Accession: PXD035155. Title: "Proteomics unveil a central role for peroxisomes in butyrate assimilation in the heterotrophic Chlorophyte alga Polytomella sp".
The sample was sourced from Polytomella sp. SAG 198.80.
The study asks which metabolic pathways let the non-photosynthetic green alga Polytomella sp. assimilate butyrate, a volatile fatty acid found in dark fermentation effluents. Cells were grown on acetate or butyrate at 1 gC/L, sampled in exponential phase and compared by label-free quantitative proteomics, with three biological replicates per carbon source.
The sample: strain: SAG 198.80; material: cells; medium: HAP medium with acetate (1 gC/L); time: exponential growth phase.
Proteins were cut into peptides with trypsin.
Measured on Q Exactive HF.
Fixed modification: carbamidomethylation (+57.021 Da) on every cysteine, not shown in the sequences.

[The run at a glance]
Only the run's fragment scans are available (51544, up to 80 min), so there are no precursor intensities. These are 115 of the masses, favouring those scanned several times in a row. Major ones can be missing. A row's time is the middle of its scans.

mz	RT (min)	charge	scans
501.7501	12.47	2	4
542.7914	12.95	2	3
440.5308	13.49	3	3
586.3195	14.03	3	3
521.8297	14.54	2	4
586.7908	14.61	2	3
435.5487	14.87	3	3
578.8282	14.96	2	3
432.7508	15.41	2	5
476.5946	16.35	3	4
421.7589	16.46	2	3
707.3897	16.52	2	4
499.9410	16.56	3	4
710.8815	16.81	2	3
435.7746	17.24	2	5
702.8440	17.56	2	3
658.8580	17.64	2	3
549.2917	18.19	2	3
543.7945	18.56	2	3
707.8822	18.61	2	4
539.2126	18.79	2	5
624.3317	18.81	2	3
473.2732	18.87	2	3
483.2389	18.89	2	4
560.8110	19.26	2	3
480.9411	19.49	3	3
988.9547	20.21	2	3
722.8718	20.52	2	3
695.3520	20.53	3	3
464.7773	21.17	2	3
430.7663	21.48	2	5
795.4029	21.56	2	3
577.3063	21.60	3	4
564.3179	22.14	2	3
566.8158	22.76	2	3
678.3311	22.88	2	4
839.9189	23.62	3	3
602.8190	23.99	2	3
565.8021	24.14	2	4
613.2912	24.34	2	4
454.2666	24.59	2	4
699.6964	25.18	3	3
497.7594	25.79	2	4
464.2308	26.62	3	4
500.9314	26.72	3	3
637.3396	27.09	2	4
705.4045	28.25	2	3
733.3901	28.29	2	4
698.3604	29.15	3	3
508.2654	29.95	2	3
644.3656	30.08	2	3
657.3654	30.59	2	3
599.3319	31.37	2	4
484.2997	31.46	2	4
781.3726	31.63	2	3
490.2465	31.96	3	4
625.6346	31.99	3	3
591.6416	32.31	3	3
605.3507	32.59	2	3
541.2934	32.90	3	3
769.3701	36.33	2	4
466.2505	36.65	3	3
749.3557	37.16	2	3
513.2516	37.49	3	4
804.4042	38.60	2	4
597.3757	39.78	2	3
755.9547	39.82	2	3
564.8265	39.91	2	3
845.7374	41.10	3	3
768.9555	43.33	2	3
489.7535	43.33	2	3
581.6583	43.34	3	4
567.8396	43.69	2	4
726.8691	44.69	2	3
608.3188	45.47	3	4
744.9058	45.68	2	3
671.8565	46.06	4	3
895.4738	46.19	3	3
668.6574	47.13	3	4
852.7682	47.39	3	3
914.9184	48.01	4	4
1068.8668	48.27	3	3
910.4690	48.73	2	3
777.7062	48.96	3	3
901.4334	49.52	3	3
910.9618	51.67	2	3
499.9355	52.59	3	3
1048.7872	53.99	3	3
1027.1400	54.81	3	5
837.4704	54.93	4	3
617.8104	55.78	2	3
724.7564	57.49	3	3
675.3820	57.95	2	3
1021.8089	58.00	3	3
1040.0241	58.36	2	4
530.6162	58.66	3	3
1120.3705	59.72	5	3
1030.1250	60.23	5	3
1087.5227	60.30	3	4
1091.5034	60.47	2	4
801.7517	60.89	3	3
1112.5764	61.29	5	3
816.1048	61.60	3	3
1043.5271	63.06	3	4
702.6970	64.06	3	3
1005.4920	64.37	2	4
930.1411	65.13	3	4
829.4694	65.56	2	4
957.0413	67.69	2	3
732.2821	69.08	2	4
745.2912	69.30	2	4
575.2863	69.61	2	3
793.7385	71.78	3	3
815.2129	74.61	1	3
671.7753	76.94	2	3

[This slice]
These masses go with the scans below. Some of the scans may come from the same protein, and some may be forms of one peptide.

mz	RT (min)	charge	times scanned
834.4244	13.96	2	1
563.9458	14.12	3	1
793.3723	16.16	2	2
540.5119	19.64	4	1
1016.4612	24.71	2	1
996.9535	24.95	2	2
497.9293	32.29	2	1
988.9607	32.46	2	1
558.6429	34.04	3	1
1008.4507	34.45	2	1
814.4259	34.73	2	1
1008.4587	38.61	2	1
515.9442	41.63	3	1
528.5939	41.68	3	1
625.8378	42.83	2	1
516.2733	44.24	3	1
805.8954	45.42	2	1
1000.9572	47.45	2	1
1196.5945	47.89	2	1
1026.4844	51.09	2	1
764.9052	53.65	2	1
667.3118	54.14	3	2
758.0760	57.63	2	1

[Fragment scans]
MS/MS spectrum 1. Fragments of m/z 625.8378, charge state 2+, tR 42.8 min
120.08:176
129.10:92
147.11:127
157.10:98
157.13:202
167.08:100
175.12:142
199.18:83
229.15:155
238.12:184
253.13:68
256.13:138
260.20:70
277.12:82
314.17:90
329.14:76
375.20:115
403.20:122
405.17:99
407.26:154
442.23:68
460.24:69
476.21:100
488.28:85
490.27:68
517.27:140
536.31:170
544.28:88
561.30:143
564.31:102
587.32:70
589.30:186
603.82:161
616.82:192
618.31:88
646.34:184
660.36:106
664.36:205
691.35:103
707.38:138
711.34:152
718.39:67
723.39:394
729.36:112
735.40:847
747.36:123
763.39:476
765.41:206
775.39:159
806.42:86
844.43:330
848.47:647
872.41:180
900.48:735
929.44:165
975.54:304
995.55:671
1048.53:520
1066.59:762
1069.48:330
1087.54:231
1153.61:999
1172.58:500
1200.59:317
Best match: no peptide assigned

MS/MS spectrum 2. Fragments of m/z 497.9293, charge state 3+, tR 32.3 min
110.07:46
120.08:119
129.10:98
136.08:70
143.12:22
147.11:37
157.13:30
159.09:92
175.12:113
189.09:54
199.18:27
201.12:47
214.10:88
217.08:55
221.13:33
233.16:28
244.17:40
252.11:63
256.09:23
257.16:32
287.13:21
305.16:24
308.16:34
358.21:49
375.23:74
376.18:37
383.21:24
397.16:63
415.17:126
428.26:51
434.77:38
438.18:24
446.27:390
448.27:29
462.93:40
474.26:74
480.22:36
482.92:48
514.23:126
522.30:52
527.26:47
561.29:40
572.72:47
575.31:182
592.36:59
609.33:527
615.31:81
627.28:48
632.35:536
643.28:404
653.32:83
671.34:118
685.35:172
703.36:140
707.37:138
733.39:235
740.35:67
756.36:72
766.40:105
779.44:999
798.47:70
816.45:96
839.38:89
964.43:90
Best match: HNYVELTWATVR selected as M+3, 0.99
Fragment assignments: 110.07 is imm H, 136.08 is imm Y, 159.09 is imm W, 175.12 is y1, 252.11 is b2, 257.16 is y2-NH3, 308.16 is y5-NH3^2, 358.21 is y3-NH3, 375.23 is y3, 397.16 is b3-H2O, 415.17 is b3, 428.26 is y4-H2O, 446.27 is y4, 514.23 is b4, 632.35 is y5, 643.28 is b5, 733.39 is y6, 756.36 is b6

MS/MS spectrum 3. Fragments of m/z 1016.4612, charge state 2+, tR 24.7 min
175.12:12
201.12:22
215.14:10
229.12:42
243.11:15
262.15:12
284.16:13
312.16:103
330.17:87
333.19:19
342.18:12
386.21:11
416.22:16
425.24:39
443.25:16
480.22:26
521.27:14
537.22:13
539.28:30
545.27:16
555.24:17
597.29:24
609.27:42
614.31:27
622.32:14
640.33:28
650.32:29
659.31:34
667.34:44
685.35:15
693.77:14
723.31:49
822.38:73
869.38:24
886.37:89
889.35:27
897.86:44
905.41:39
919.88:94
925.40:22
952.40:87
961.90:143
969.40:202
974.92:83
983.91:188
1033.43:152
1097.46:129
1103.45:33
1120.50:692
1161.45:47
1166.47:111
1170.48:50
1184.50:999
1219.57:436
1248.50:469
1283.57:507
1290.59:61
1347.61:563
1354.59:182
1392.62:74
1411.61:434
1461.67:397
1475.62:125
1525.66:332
Best match: DLTLNGAVSQM[+15.9949]YNEM[+15.9949]ASR, 0.99
Fragment assignments: 175.12 is y1, 201.12 is a2, 229.12 is b2, 262.15 is y2, 312.16 is b3-H2O, 330.17 is b3, 333.19 is y3, 416.22 is y4-CH4SO, 425.24 is b4-H2O, 443.25 is b4, 480.22 is y4, 539.28 is b5-H2O, 545.27 is y5-CH4SO, 597.29 is b6-NH3, 609.27 is y5, 614.31 is b6, 659.31 is y6-CH4SO, 667.34 is b7-H2O, 685.35 is b7, 723.31 is y6, 822.38 is y7-CH4SO, 886.37 is y7, 969.40 is y8-CH4SO, 1184.50 is y10-CH4SO, 1248.50 is y10, 1283.57 is y11-CH4SO, 1475.62 is y13, 1525.66 is y14-CH4SO

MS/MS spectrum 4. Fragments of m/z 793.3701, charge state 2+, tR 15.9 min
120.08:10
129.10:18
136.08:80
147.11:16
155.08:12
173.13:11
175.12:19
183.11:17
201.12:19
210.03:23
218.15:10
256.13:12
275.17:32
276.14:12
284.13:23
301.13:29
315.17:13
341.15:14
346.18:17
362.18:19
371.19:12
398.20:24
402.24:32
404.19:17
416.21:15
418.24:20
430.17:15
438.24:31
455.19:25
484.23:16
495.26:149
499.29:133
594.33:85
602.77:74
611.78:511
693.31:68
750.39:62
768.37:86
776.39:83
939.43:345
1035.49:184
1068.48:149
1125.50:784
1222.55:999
Best match: FQQFPPGHYYSSK, 0.95
Fragment assignments: 120.08 is imm F, 129.10 is y1-H2O, 136.08 is imm Y, 147.11 is y1, 276.14 is b2, 404.19 is b3, 484.23 is y4, 939.43 is b8, 1035.49 is y9

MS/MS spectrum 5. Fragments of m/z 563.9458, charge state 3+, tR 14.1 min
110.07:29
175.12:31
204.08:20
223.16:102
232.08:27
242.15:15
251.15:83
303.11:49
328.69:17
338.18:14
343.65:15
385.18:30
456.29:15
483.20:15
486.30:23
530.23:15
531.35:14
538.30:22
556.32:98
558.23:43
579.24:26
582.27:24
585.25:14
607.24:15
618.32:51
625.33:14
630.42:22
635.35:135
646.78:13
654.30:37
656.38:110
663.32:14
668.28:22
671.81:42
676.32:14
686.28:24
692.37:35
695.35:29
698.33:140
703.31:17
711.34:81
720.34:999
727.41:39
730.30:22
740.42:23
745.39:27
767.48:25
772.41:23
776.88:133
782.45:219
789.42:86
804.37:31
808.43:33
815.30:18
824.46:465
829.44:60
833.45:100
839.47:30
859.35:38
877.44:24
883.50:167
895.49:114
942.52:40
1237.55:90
Best match: HLPTEQEPTPTVYR with a sodium ion in place of a proton (+21.982 Da) (unlocalised), 0.90
Fragment assignments: 110.07 is imm H, 175.12 is y1, 223.16 is a2, 251.15 is b2, 338.18 is y2, 538.30 is y4, 582.27 is b5-H2O, 607.24 is internal PTE[+21.9819]QE, 618.32 is y5-NH3, 635.35 is y5, 671.81 is y11^2, 711.34 is y12-H2O^2, 720.34 is y12^2, 776.88 is y13^2, 833.45 is y7

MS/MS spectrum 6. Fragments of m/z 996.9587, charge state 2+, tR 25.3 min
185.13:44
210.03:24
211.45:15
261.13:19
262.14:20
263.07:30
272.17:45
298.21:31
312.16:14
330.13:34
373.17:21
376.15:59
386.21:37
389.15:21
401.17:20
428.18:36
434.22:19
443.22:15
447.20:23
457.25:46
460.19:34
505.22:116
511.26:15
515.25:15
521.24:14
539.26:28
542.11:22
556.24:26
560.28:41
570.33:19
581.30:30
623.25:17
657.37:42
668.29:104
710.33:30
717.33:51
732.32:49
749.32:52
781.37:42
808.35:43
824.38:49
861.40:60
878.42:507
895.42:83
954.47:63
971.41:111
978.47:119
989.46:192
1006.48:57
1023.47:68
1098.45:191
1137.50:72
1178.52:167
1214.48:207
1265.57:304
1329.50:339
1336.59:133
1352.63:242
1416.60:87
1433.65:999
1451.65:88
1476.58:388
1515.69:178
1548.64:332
Best match: LAIM[+15.9949]DPASGDQPLYNEDK, 0.99
Fragment assignments: 185.13 is b2, 261.13 is internal IM[+15.9949], 262.14 is y2, 263.07 is internal M[+15.9949]D, 298.21 is b3, 373.17 is y3-H2O, 376.15 is internal IM[+15.9949]D, 428.18 is internal PASGD, 505.22 is y4, 556.24 is internal PASGDQ, 560.28 is b5, 668.29 is y5, 717.33 is y13^2, 732.32 is internal PLYNED, 781.37 is y6, 861.40 is y7-NH3, 878.42 is y7, 989.46 is y8-NH3, 1006.48 is y8, 1178.52 is y10, 1265.57 is y11, 1336.59 is y12, 1433.65 is y13

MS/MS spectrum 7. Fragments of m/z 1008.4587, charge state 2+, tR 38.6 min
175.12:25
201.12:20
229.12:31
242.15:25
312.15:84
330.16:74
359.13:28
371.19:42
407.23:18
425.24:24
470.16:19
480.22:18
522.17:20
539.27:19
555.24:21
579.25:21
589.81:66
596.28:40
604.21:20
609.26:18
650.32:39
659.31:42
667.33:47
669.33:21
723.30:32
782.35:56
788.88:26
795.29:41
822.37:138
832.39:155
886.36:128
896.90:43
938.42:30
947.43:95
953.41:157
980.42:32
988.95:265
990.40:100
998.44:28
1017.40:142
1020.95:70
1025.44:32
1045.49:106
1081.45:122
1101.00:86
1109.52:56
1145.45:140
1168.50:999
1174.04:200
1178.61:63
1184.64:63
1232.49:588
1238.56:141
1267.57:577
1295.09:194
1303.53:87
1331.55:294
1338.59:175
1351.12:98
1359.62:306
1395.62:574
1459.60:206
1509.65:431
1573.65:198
Relative to scan 3, the neutral mass is about 16.00 Da lighter. Shared peaks include that scan's b2, b3, y1, y4, y5, y6 and y7. Shifted by that mass: that scan's y10 to 1232.49, y13 to 1459.60.
Best match: DLTLNGAVSQMYNEM[+15.9949]ASR, 0.99
Fragment assignments: 175.12 is y1, 201.12 is a2, 229.12 is b2, 312.15 is b3-H2O, 330.16 is b3, 425.24 is b4-H2O, 480.22 is y4, 609.26 is y5, 659.31 is y6-CH4SO, 667.33 is b7-H2O, 723.30 is y6, 822.37 is y7-CH4SO, 886.36 is y7, 953.41 is y8-CH4SO, 1017.40 is y8, 1145.45 is y9, 1168.50 is y10-CH4SO, 1232.49 is y10, 1267.57 is y11-CH4SO, 1331.55 is y11, 1395.62 is y13-CH4SO, 1459.60 is y13, 1509.65 is y14-CH4SO, 1573.65 is y14

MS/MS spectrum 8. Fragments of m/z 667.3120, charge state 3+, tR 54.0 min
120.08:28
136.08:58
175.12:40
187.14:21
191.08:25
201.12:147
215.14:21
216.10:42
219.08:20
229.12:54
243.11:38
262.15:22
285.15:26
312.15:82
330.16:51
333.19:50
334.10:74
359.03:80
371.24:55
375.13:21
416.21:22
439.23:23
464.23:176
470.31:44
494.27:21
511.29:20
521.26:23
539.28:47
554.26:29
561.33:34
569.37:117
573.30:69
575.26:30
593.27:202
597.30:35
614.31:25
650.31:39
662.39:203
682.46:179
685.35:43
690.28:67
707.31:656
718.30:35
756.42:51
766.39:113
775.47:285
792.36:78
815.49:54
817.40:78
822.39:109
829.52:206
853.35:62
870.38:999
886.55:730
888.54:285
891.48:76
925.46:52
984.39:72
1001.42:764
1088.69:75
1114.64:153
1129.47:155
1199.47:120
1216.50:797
Compared with scan 7, this peptide measures about 15.99 Da lighter. The peaks in common include scan 7's b2, b3 and y1. Moved by the same mass: that scan's y4 to 464.23, y5 to 593.27, y6 to 707.31, y7 to 870.38, y8 to 1001.42.
Best match: DLTLNGAVSQMYNEMASR, 0.99
Fragment assignments: 136.08 is imm Y, 175.12 is y1, 187.14 is internal LT-CO, 201.12 is a2, 215.14 is internal LT, 216.10 is internal SQ, 229.12 is b2, 243.11 is internal NGA, 262.15 is y2, 285.15 is internal LNG, 312.15 is b3-H2O, 330.16 is b3, 333.19 is y3, 375.13 is internal NEM, 464.23 is y4, 539.28 is b5-H2O, 575.26 is y5-H2O, 593.27 is y5, 614.31 is b6, 685.35 is b7, 690.28 is y6-NH3, 707.31 is y6, 853.35 is y7-NH3, 870.38 is y7, 984.39 is y8-NH3, 1001.42 is y8, 1129.47 is y9, 1199.47 is y10-NH3, 1216.50 is y10

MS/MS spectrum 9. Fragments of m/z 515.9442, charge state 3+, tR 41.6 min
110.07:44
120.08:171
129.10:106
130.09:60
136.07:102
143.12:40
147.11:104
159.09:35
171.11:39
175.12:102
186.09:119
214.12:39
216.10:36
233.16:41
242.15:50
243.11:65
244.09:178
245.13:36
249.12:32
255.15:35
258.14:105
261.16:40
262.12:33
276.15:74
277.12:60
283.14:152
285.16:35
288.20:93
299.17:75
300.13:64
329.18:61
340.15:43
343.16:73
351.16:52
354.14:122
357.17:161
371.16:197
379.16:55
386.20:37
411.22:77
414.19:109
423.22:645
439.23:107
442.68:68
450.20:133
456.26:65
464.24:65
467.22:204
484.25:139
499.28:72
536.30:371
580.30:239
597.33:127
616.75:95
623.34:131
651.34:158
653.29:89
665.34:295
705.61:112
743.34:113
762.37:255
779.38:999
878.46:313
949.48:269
Best match: ANGQILAVNEIFEK, 0.99
Fragment assignments: 120.08 is imm F, 129.10 is y1-H2O, 130.09 is y1-NH3, 147.11 is y1, 186.09 is b2, 214.12 is internal VN, 216.10 is internal NE-CO, 233.16 is internal IF-CO, 242.15 is internal QI, 243.11 is b3, 244.09 is internal NE, 249.12 is internal FE-CO, 258.14 is y2-H2O, 261.16 is internal IF, 276.15 is y2, 277.12 is internal FE, 299.17 is internal GQI, 300.13 is internal NGQ, 343.16 is internal VNE, 354.14 is b4-NH3, 357.17 is internal NEI, 371.16 is b4, 414.19 is internal AVNE, 423.22 is y3, 456.26 is a5, 467.22 is b5-NH3, 484.25 is b5, 536.30 is y4, 580.30 is b6-NH3, 597.33 is b6, 651.34 is b7-NH3, 665.34 is y5, 762.37 is y6-NH3, 779.38 is y6, 878.46 is y7, 949.48 is y8

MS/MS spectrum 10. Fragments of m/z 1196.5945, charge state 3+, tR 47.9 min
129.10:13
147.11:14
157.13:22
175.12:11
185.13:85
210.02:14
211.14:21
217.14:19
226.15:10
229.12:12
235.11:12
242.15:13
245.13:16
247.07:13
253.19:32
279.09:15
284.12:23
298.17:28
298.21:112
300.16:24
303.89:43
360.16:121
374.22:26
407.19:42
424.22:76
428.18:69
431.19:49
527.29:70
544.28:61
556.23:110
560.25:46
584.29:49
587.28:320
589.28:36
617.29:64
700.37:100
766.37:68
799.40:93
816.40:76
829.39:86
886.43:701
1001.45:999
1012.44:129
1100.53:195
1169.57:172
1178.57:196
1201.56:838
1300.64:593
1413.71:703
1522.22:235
Best match: LAIMDPASGDQPLYNEDKTIIVTVN[+0.9840]GEIYNYK selected as M+2, 0.90
Fragment assignments: 129.10 is y1-H2O, 147.11 is y1, 157.13 is a2, 185.13 is b2, 211.14 is internal PL, 217.14 is internal IM-CO, 245.13 is internal IM, 247.07 is internal MD, 284.12 is internal DPA, 298.21 is b3, 300.16 is internal GEI, 360.16 is internal IMD, 407.19 is y3-NH3, 424.22 is y3, 428.18 is internal PASGD, 431.19 is internal AIMD, 544.28 is b5, 556.23 is internal PASGDQ, 587.28 is y4, 617.29 is internal PLYNE, 700.37 is y5, 799.40 is b8, 886.43 is y7, 1001.45 is y8, 1100.53 is y9, 1201.56 is y10, 1300.64 is y11, 1413.71 is y12

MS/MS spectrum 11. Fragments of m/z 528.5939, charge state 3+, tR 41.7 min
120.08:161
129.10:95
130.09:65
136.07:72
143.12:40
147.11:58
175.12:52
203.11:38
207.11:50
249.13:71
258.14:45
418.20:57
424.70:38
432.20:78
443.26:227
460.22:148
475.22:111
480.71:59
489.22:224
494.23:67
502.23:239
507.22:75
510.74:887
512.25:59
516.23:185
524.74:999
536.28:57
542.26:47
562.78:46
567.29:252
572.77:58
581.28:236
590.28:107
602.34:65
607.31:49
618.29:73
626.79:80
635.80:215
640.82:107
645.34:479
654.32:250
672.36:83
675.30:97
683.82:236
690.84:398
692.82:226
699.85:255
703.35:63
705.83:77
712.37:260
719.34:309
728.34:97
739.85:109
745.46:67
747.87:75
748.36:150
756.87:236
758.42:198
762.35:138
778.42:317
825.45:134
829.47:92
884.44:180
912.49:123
Best match: ANGQILAVNEIFEK with a calcium ion in place of two protons (+37.947 Da); the site is not settled, 0.40
Fragment assignments: 120.08 is imm F, 129.10 is y1-H2O, 130.09 is y1-NH3, 147.11 is y1, 258.14 is y2-H2O, 494.23 is y8^2, 542.26 is y9-NH3^2, 607.31 is y10^2, 690.84 is y12-H2O^2, 699.85 is y12^2, 747.87 is y13-H2O^2, 748.36 is y13-NH3^2, 756.87 is y13^2

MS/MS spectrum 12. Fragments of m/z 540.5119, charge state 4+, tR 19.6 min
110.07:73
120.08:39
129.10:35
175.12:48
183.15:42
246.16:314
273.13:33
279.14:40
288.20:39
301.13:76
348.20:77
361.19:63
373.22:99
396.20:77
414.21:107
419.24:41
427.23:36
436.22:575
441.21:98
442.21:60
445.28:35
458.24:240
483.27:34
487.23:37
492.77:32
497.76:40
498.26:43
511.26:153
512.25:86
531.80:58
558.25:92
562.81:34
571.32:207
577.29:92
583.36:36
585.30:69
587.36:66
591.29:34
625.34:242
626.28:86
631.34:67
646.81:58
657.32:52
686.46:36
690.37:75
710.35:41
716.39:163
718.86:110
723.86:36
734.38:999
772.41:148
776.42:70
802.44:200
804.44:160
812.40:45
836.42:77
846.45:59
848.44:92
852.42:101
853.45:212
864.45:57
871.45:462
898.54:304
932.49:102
Best match: GPDWSGLHQTGNHFLAHER, 0.90
Fragment assignments: 110.07 is imm H, 120.08 is imm F, 175.12 is y1, 441.21 is y3, 512.25 is y4, 591.29 is y10^2, 625.34 is y5, 646.81 is y11-NH3^2, 723.86 is y12^2, 772.41 is y6, 852.42 is y15^2

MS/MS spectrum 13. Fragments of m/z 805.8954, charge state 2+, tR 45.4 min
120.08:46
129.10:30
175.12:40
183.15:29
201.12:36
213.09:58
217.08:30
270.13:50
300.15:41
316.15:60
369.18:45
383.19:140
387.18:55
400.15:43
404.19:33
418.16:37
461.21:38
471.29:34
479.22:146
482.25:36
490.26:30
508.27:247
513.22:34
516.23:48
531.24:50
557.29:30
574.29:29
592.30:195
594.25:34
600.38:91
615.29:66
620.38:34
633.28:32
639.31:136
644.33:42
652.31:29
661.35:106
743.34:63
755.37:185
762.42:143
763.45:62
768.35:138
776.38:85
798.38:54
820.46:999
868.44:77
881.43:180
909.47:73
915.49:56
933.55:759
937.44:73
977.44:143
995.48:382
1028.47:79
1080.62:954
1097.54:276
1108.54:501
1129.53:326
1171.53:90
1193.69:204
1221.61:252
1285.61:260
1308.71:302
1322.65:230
Best match: DPIGVTCLYIGW[+31.9898]GK, 0.85
Fragment assignments: 129.10 is y1-H2O, 213.09 is b2, 383.19 is b4, 461.21 is y4-H2O, 479.22 is y4, 482.25 is b5, 592.30 is y5, 743.34 is b7, 755.37 is y6, 868.44 is y7, 1028.47 is y8, 1129.53 is y9, 1285.61 is y11

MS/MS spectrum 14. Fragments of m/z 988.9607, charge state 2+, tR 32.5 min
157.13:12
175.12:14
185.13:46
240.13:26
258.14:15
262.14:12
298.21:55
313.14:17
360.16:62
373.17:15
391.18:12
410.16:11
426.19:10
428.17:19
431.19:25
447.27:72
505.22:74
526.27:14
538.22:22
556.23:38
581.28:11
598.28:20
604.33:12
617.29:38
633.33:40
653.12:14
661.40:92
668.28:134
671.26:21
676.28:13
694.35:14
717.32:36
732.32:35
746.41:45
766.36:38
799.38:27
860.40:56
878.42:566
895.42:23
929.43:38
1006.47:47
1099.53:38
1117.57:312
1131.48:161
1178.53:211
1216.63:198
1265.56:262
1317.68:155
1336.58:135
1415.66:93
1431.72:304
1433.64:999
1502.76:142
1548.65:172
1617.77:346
Compared with scan 6, this peptide measures about 16.00 Da lighter. The peaks in common include scan 6's y5, y7, y8, y10, y11, y12, y13 and y13^2.
Best match: LAIMDPASGDQPLYNEDK, 0.99
Fragment assignments: 157.13 is a2, 185.13 is b2, 262.14 is y2, 298.21 is b3, 360.16 is internal IMD, 373.17 is y3-H2O, 391.18 is y3, 428.17 is internal PASGD, 431.19 is internal AIMD, 505.22 is y4, 526.27 is b5-H2O, 556.23 is internal PASGDQ, 617.29 is internal PLYNE, 668.28 is y5, 694.35 is b7-H2O, 717.32 is y13^2, 732.32 is internal PLYNED, 878.42 is y7, 1006.47 is y8, 1178.53 is y10, 1265.56 is y11, 1336.58 is y12, 1433.64 is y13, 1548.65 is y14

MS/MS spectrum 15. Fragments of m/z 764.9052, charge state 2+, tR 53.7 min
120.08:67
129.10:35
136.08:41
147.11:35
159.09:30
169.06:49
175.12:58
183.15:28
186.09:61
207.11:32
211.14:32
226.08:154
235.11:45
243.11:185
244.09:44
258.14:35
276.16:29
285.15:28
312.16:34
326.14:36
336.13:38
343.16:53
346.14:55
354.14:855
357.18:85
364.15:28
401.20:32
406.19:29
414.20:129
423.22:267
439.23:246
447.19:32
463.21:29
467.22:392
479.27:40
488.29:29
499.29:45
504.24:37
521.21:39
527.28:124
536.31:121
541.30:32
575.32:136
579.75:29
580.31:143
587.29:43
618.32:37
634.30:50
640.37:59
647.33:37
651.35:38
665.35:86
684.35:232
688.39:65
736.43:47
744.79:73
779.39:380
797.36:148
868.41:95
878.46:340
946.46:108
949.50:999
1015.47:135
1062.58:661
Relative to scan 9, this peptide measures about 17.01 Da lighter. Shared peaks include that scan's b3, y1, y2, y3, y4, y5, y6 and y7. Shifted by that mass: that scan's b4 to 354.14, b5 to 467.22, b6 to 580.31.
Best match: ANGQ[-17.0265]ILAVNEIFEK, 0.65; alternatively AN[-17.0265]GQILAVNEIFEK, 0.05
Same sequence; the site is what is uncertain.
Fragment assignments for the leading candidate: 120.08 is imm F, 129.10 is y1-H2O, 147.11 is y1, 169.06 is b2-NH3, 186.09 is b2, 226.08 is b3-NH3, 243.11 is b3, 258.14 is y2-H2O, 276.16 is y2, 285.15 is internal AVN, 326.14 is a4, 336.13 is b4-H2O, 343.16 is internal VNE, 354.14 is b4, 357.18 is internal NEI, 406.19 is y3-NH3, 414.20 is internal AVNE, 423.22 is y3, 439.23 is a5, 467.22 is b5, 504.24 is internal NEIF, 536.31 is y4, 580.31 is b6, 647.33 is y5-H2O, 651.35 is b7, 665.35 is y5, 779.39 is y6, 878.46 is y7, 949.50 is y8, 1062.58 is y9

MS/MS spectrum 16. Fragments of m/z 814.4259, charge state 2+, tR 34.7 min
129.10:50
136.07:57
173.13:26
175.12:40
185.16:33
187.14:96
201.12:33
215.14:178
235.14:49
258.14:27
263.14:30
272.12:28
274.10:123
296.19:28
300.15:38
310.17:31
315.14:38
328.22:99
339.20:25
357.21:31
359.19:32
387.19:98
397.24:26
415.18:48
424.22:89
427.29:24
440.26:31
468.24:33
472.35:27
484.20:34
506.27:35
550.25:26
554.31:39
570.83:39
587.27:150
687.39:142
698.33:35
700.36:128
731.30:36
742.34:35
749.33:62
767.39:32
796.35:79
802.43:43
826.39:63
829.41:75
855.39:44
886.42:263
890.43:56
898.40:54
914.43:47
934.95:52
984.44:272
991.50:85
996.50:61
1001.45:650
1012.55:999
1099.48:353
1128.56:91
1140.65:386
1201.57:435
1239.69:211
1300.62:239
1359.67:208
Best match: TIIVTVN[+0.9840]GEIYNYK, 0.99
Fragment assignments: 129.10 is y1-H2O, 136.07 is imm Y, 187.14 is a2, 215.14 is b2, 300.15 is internal GEI, 310.17 is y2, 328.22 is b3, 424.22 is y3, 427.29 is b4, 587.27 is y4, 700.36 is y5, 829.41 is y6, 886.42 is y7, 1001.45 is y8, 1201.57 is y10, 1300.62 is y11

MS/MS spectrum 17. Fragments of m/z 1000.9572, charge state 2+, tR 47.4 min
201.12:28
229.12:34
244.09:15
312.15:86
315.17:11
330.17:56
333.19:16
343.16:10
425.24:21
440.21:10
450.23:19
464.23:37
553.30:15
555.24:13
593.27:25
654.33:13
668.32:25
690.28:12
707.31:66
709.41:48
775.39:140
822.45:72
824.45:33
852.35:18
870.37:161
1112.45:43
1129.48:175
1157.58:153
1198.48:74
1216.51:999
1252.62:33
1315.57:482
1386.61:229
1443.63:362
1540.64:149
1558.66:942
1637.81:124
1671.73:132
Compared with scan 8, this peptide measures about 0.99 Da heavier. Shared peaks include scan 8's b3, y3, y4, y5, y6, y7, y9 and y10.
Best match: DLTLN[+0.9840]GAVSQMYNEMASR, 0.99
Fragment assignments: 201.12 is a2, 229.12 is b2, 244.09 is internal NE, 312.15 is b3-H2O, 315.17 is internal VSQ, 330.17 is b3, 333.19 is y3, 343.16 is internal N[+0.9840]GAV, 425.24 is b4-H2O, 464.23 is y4, 593.27 is y5, 668.32 is b7-H2O, 690.28 is y6-NH3, 707.31 is y6, 870.37 is y7, 1112.45 is y9-NH3, 1129.48 is y9, 1216.51 is y10, 1315.57 is y11, 1386.61 is y12, 1443.63 is y13, 1540.64 is y14-H2O, 1558.66 is y14, 1671.73 is y15

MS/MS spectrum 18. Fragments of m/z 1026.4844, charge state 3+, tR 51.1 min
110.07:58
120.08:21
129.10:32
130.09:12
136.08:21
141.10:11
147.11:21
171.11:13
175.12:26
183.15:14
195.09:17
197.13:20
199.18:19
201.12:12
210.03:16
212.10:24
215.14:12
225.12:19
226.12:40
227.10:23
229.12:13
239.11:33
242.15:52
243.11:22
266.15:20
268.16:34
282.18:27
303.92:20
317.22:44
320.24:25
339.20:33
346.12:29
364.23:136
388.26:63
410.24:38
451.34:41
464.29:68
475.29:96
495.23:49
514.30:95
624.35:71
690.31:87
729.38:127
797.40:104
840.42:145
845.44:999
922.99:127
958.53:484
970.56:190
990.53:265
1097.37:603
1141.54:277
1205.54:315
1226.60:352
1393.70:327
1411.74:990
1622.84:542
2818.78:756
Best match: none found

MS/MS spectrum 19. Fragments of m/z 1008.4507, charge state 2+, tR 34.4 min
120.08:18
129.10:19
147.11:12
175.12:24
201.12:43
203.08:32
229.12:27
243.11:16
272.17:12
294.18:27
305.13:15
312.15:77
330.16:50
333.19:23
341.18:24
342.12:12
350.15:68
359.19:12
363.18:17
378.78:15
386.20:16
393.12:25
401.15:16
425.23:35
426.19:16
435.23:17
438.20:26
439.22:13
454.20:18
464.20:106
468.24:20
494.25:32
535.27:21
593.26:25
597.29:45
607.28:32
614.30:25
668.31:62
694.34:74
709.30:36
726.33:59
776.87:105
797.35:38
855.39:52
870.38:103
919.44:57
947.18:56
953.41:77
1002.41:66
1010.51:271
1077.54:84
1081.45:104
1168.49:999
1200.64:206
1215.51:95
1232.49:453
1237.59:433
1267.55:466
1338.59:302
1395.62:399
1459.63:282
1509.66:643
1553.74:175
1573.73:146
Same precursor as scan 7, but 4 min earlier. A modification may sit on another residue here, which would move the fragments between the two sites. Recurring here: scan 7's b2, b3, y1, y10 and y13.
Best match: DLTLNGAVSQM[+15.9949]YNEMASR, 0.98
Fragment assignments: 175.12 is y1, 201.12 is a2, 229.12 is b2, 312.15 is b3-H2O, 330.16 is b3, 333.19 is y3, 425.23 is b4-H2O, 593.26 is y5, 597.29 is b6-NH3, 614.30 is b6, 668.31 is b7-NH3, 870.38 is y7, 953.41 is y8-CH4SO, 1168.49 is y10-CH4SO, 1232.49 is y10, 1395.62 is y13-CH4SO, 1459.63 is y13, 1509.66 is y14-CH4SO

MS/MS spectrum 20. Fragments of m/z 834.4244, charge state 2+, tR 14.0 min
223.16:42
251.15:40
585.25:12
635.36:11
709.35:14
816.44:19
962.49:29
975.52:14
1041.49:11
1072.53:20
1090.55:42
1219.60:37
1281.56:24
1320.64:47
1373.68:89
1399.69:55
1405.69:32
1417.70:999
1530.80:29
Against scan 5, this peptide measures about 21.98 Da lighter. Shared peaks include that scan's b2 and y5. Moved by the same mass, divided by the ion's charge: scan 5's y12^2 to 709.35.
Best match: HLPTEQEPTPTVYR, 0.99
Fragment assignments: 223.16 is a2, 251.15 is b2, 585.25 is internal PTEQE, 635.36 is y5, 709.35 is y12^2, 816.44 is y7-NH3, 962.49 is y8, 1072.53 is y9-H2O, 1090.55 is y9, 1219.60 is y10, 1320.64 is y11, 1399.69 is y12-H2O, 1417.70 is y12, 1530.80 is y13

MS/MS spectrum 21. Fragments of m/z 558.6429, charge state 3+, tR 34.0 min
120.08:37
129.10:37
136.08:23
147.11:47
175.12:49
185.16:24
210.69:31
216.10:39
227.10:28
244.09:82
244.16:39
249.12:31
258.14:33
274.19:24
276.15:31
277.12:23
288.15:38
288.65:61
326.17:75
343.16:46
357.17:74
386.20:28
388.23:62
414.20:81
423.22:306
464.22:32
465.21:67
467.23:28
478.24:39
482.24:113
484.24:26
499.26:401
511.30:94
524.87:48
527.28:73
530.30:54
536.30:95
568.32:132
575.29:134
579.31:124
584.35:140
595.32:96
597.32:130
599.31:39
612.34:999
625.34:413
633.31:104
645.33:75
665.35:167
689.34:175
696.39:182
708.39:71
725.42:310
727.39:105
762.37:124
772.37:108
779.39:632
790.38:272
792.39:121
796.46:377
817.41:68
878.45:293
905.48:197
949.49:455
Compared with scan 9, the neutral mass is about 128.10 Da heavier. The peaks in common include scan 9's y1, y2, y3, y4, y5, y6, y7 and y8. Moved by the same mass: scan 9's b4 to 499.26 (b5 here), b5 to 612.34 (b6 here), b6 to 725.42 (b7 here).
Best match: KANGQILAVNEIFEK, 0.99
Fragment assignments: 120.08 is imm F, 129.10 is y1-H2O, 147.11 is y1, 216.10 is internal NE-CO, 244.09 is internal NE, 249.12 is internal FE-CO, 258.14 is y2-H2O, 276.15 is y2, 277.12 is internal FE, 343.16 is internal VNE, 357.17 is internal NEI, 414.20 is internal AVNE, 423.22 is y3, 482.24 is b5-NH3, 499.26 is b5, 536.30 is y4, 584.35 is a6, 595.32 is b6-NH3, 612.34 is b6, 665.35 is y5, 708.39 is b7-NH3, 725.42 is b7, 762.37 is y6-NH3, 779.39 is y6, 796.46 is b8, 878.45 is y7, 949.49 is y8

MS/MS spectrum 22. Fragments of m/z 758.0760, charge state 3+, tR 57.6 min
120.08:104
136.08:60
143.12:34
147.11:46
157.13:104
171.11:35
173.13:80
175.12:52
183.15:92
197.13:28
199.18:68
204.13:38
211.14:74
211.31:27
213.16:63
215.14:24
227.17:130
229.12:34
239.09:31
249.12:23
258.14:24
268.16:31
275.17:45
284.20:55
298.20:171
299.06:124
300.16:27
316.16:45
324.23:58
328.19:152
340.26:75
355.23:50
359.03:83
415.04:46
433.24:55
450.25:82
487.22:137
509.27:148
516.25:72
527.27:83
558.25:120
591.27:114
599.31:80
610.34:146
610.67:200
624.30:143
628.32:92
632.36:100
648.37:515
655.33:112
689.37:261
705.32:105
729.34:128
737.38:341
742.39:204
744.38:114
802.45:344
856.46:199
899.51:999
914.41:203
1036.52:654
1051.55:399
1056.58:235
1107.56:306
Best match: ILIVGGGPTGVEAAGEILDAYAGK selected as M+1, 0.90
Fragment assignments: 136.08 is imm Y, 147.11 is y1, 199.18 is a2, 204.13 is y2, 227.17 is b2, 258.14 is y3-NH3, 275.17 is y3, 340.26 is b3, 509.27 is y5, 624.30 is y6, 737.38 is y7, 1036.52 is y10, 1107.56 is y11

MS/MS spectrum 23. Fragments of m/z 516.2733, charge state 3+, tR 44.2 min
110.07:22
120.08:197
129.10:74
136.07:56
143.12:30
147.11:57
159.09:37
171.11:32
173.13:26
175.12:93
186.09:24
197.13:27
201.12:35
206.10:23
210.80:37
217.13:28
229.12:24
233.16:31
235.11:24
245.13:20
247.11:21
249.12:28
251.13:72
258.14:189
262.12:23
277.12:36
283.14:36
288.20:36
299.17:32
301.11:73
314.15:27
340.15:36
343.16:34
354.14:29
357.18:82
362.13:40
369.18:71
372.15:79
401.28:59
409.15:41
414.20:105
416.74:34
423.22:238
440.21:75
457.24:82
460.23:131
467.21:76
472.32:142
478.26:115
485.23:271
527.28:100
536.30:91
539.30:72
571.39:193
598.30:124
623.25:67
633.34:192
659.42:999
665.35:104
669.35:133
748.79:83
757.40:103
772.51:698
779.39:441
Against scan 9, this peptide measures about 0.99 Da heavier. Recurring here: that scan's y1, y3, y4, y5 and y6. Moved by the same mass: scan 9's b4 to 372.15, b5 to 485.23.
Best match: AN[+0.9840]GQILAVNEIFEK, 0.90; alternatively ANGQ[+0.9840]ILAVNEIFEK, 0.05
Same sequence; the site is what is uncertain.
Fragment assignments for the leading candidate: 120.08 is imm F, 129.10 is y1-H2O, 147.11 is y1, 258.14 is y2-H2O, 299.17 is internal GQI, 301.11 is internal N[+0.9840]GQ, 343.16 is internal VNE, 354.14 is b4-H2O, 357.18 is internal NEI, 372.15 is b4, 423.22 is y3, 457.24 is a5, 485.23 is b5, 536.30 is y4, 665.35 is y5, 669.35 is b7, 779.39 is y6

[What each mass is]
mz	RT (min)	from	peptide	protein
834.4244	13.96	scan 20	HLPTEQEPTPTVYR	60S ribosomal protein L18a (A0A7S0YJ75)
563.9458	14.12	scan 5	HLPTEQEPTPTVYR + a sodium ion in place of a proton (+21.982 Da) (site open)	60S ribosomal protein L18a (A0A7S0YJ75)
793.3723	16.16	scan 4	FQQFPPGHYYSSK	Glutamine amidotransferase type-2 domain-containing protein (A0A7S0UXR1)
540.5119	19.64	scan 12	GPDWSGLHQTGNHFLAHER	Glutamine amidotransferase type-2 domain-containing protein (A0A7S0UXR1)
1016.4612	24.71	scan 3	DLTLNGAVSQM[+15.9949]YNEM[+15.9949]ASR	60S ribosomal protein L18a (A0A7S0YJ75)
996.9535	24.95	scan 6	LAIM[+15.9949]DPASGDQPLYNEDK	Glutamine amidotransferase type-2 domain-containing protein (A0A7S0UXR1)
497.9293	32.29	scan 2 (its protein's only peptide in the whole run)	HNYVELTWATVR selected as M+3	FAD/NAD(P)-binding domain-containing protein (A0A7S0Y9J5) (rests on one peptide)
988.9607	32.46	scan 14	LAIMDPASGDQPLYNEDK	Glutamine amidotransferase type-2 domain-containing protein (A0A7S0UXR1)
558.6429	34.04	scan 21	KANGQILAVNEIFEK	60S ribosomal protein L18a (A0A7S0YJ75)
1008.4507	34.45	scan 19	DLTLNGAVSQM[+15.9949]YNEMASR	60S ribosomal protein L18a (A0A7S0YJ75)
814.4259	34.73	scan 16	TIIVTVN[+0.9840]GEIYNYK	Glutamine amidotransferase type-2 domain-containing protein (A0A7S0UXR1)
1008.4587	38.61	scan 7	DLTLNGAVSQMYNEM[+15.9949]ASR	60S ribosomal protein L18a (A0A7S0YJ75)
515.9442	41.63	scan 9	ANGQILAVNEIFEK	60S ribosomal protein L18a (A0A7S0YJ75)
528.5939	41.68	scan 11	ANGQILAVNEIFEK with a calcium ion in place of two protons (+37.947 Da); the site is not settled (only a guess)	60S ribosomal protein L18a (A0A7S0YJ75), if the peptide is right
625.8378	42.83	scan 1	unlabelled	-
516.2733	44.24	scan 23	AN[+0.9840]GQILAVNEIFEK (site uncertain)	60S ribosomal protein L18a (A0A7S0YJ75)
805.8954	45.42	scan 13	DPIGVTCLYIGW[+31.9898]GK	Glutamine amidotransferase type-2 domain-containing protein (A0A7S0UXR1)
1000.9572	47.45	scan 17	DLTLN[+0.9840]GAVSQMYNEMASR	60S ribosomal protein L18a (A0A7S0YJ75)
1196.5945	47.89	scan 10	LAIMDPASGDQPLYNEDKTIIVTVN[+0.9840]GEIYNYK selected as M+2	Glutamine amidotransferase type-2 domain-containing protein (A0A7S0UXR1)
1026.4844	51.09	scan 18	unlabelled	-
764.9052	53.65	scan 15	ANGQ[-17.0265]ILAVNEIFEK (uncertain)	60S ribosomal protein L18a (A0A7S0YJ75), if the peptide is right
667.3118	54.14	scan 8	DLTLNGAVSQMYNEMASR	60S ribosomal protein L18a (A0A7S0YJ75)
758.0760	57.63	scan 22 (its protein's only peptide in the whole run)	ILIVGGGPTGVEAAGEILDAYAGK selected as M+1	FAD/NAD(P)-binding domain-containing protein (A0A7S0Y9J5) (rests on one peptide)

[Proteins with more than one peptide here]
- Scans 2 and 22: 2 peptides of FAD/NAD(P)-binding domain-containing protein (PPAR00522_LOCUS684, A0A7S0Y9J5, Polytomella parva). These scans cover residues 33-44 and 134-157 of its 376 residues.
- Scans 3, 5, 7, 8, 9, 17, 19, 20, 21 and 23: 4 peptides of 60S ribosomal protein L18a (PPAR00522_LOCUS14045, A0A7S0YJ75, Polytomella parva). These scans cover residues 18-31, 58-72 and 101-118 of its 182 residues. Scans 11 and 15 may belong here too.
- Scans 4, 6, 10, 12, 13, 14 and 16: 6 peptides of Glutamine amidotransferase type-2 domain-containing protein (PPAR00522_LOCUS8128, A0A7S0UXR1, Polytomella parva). These scans cover residues 32-82, 142-155 and 175-187 of its 203 residues.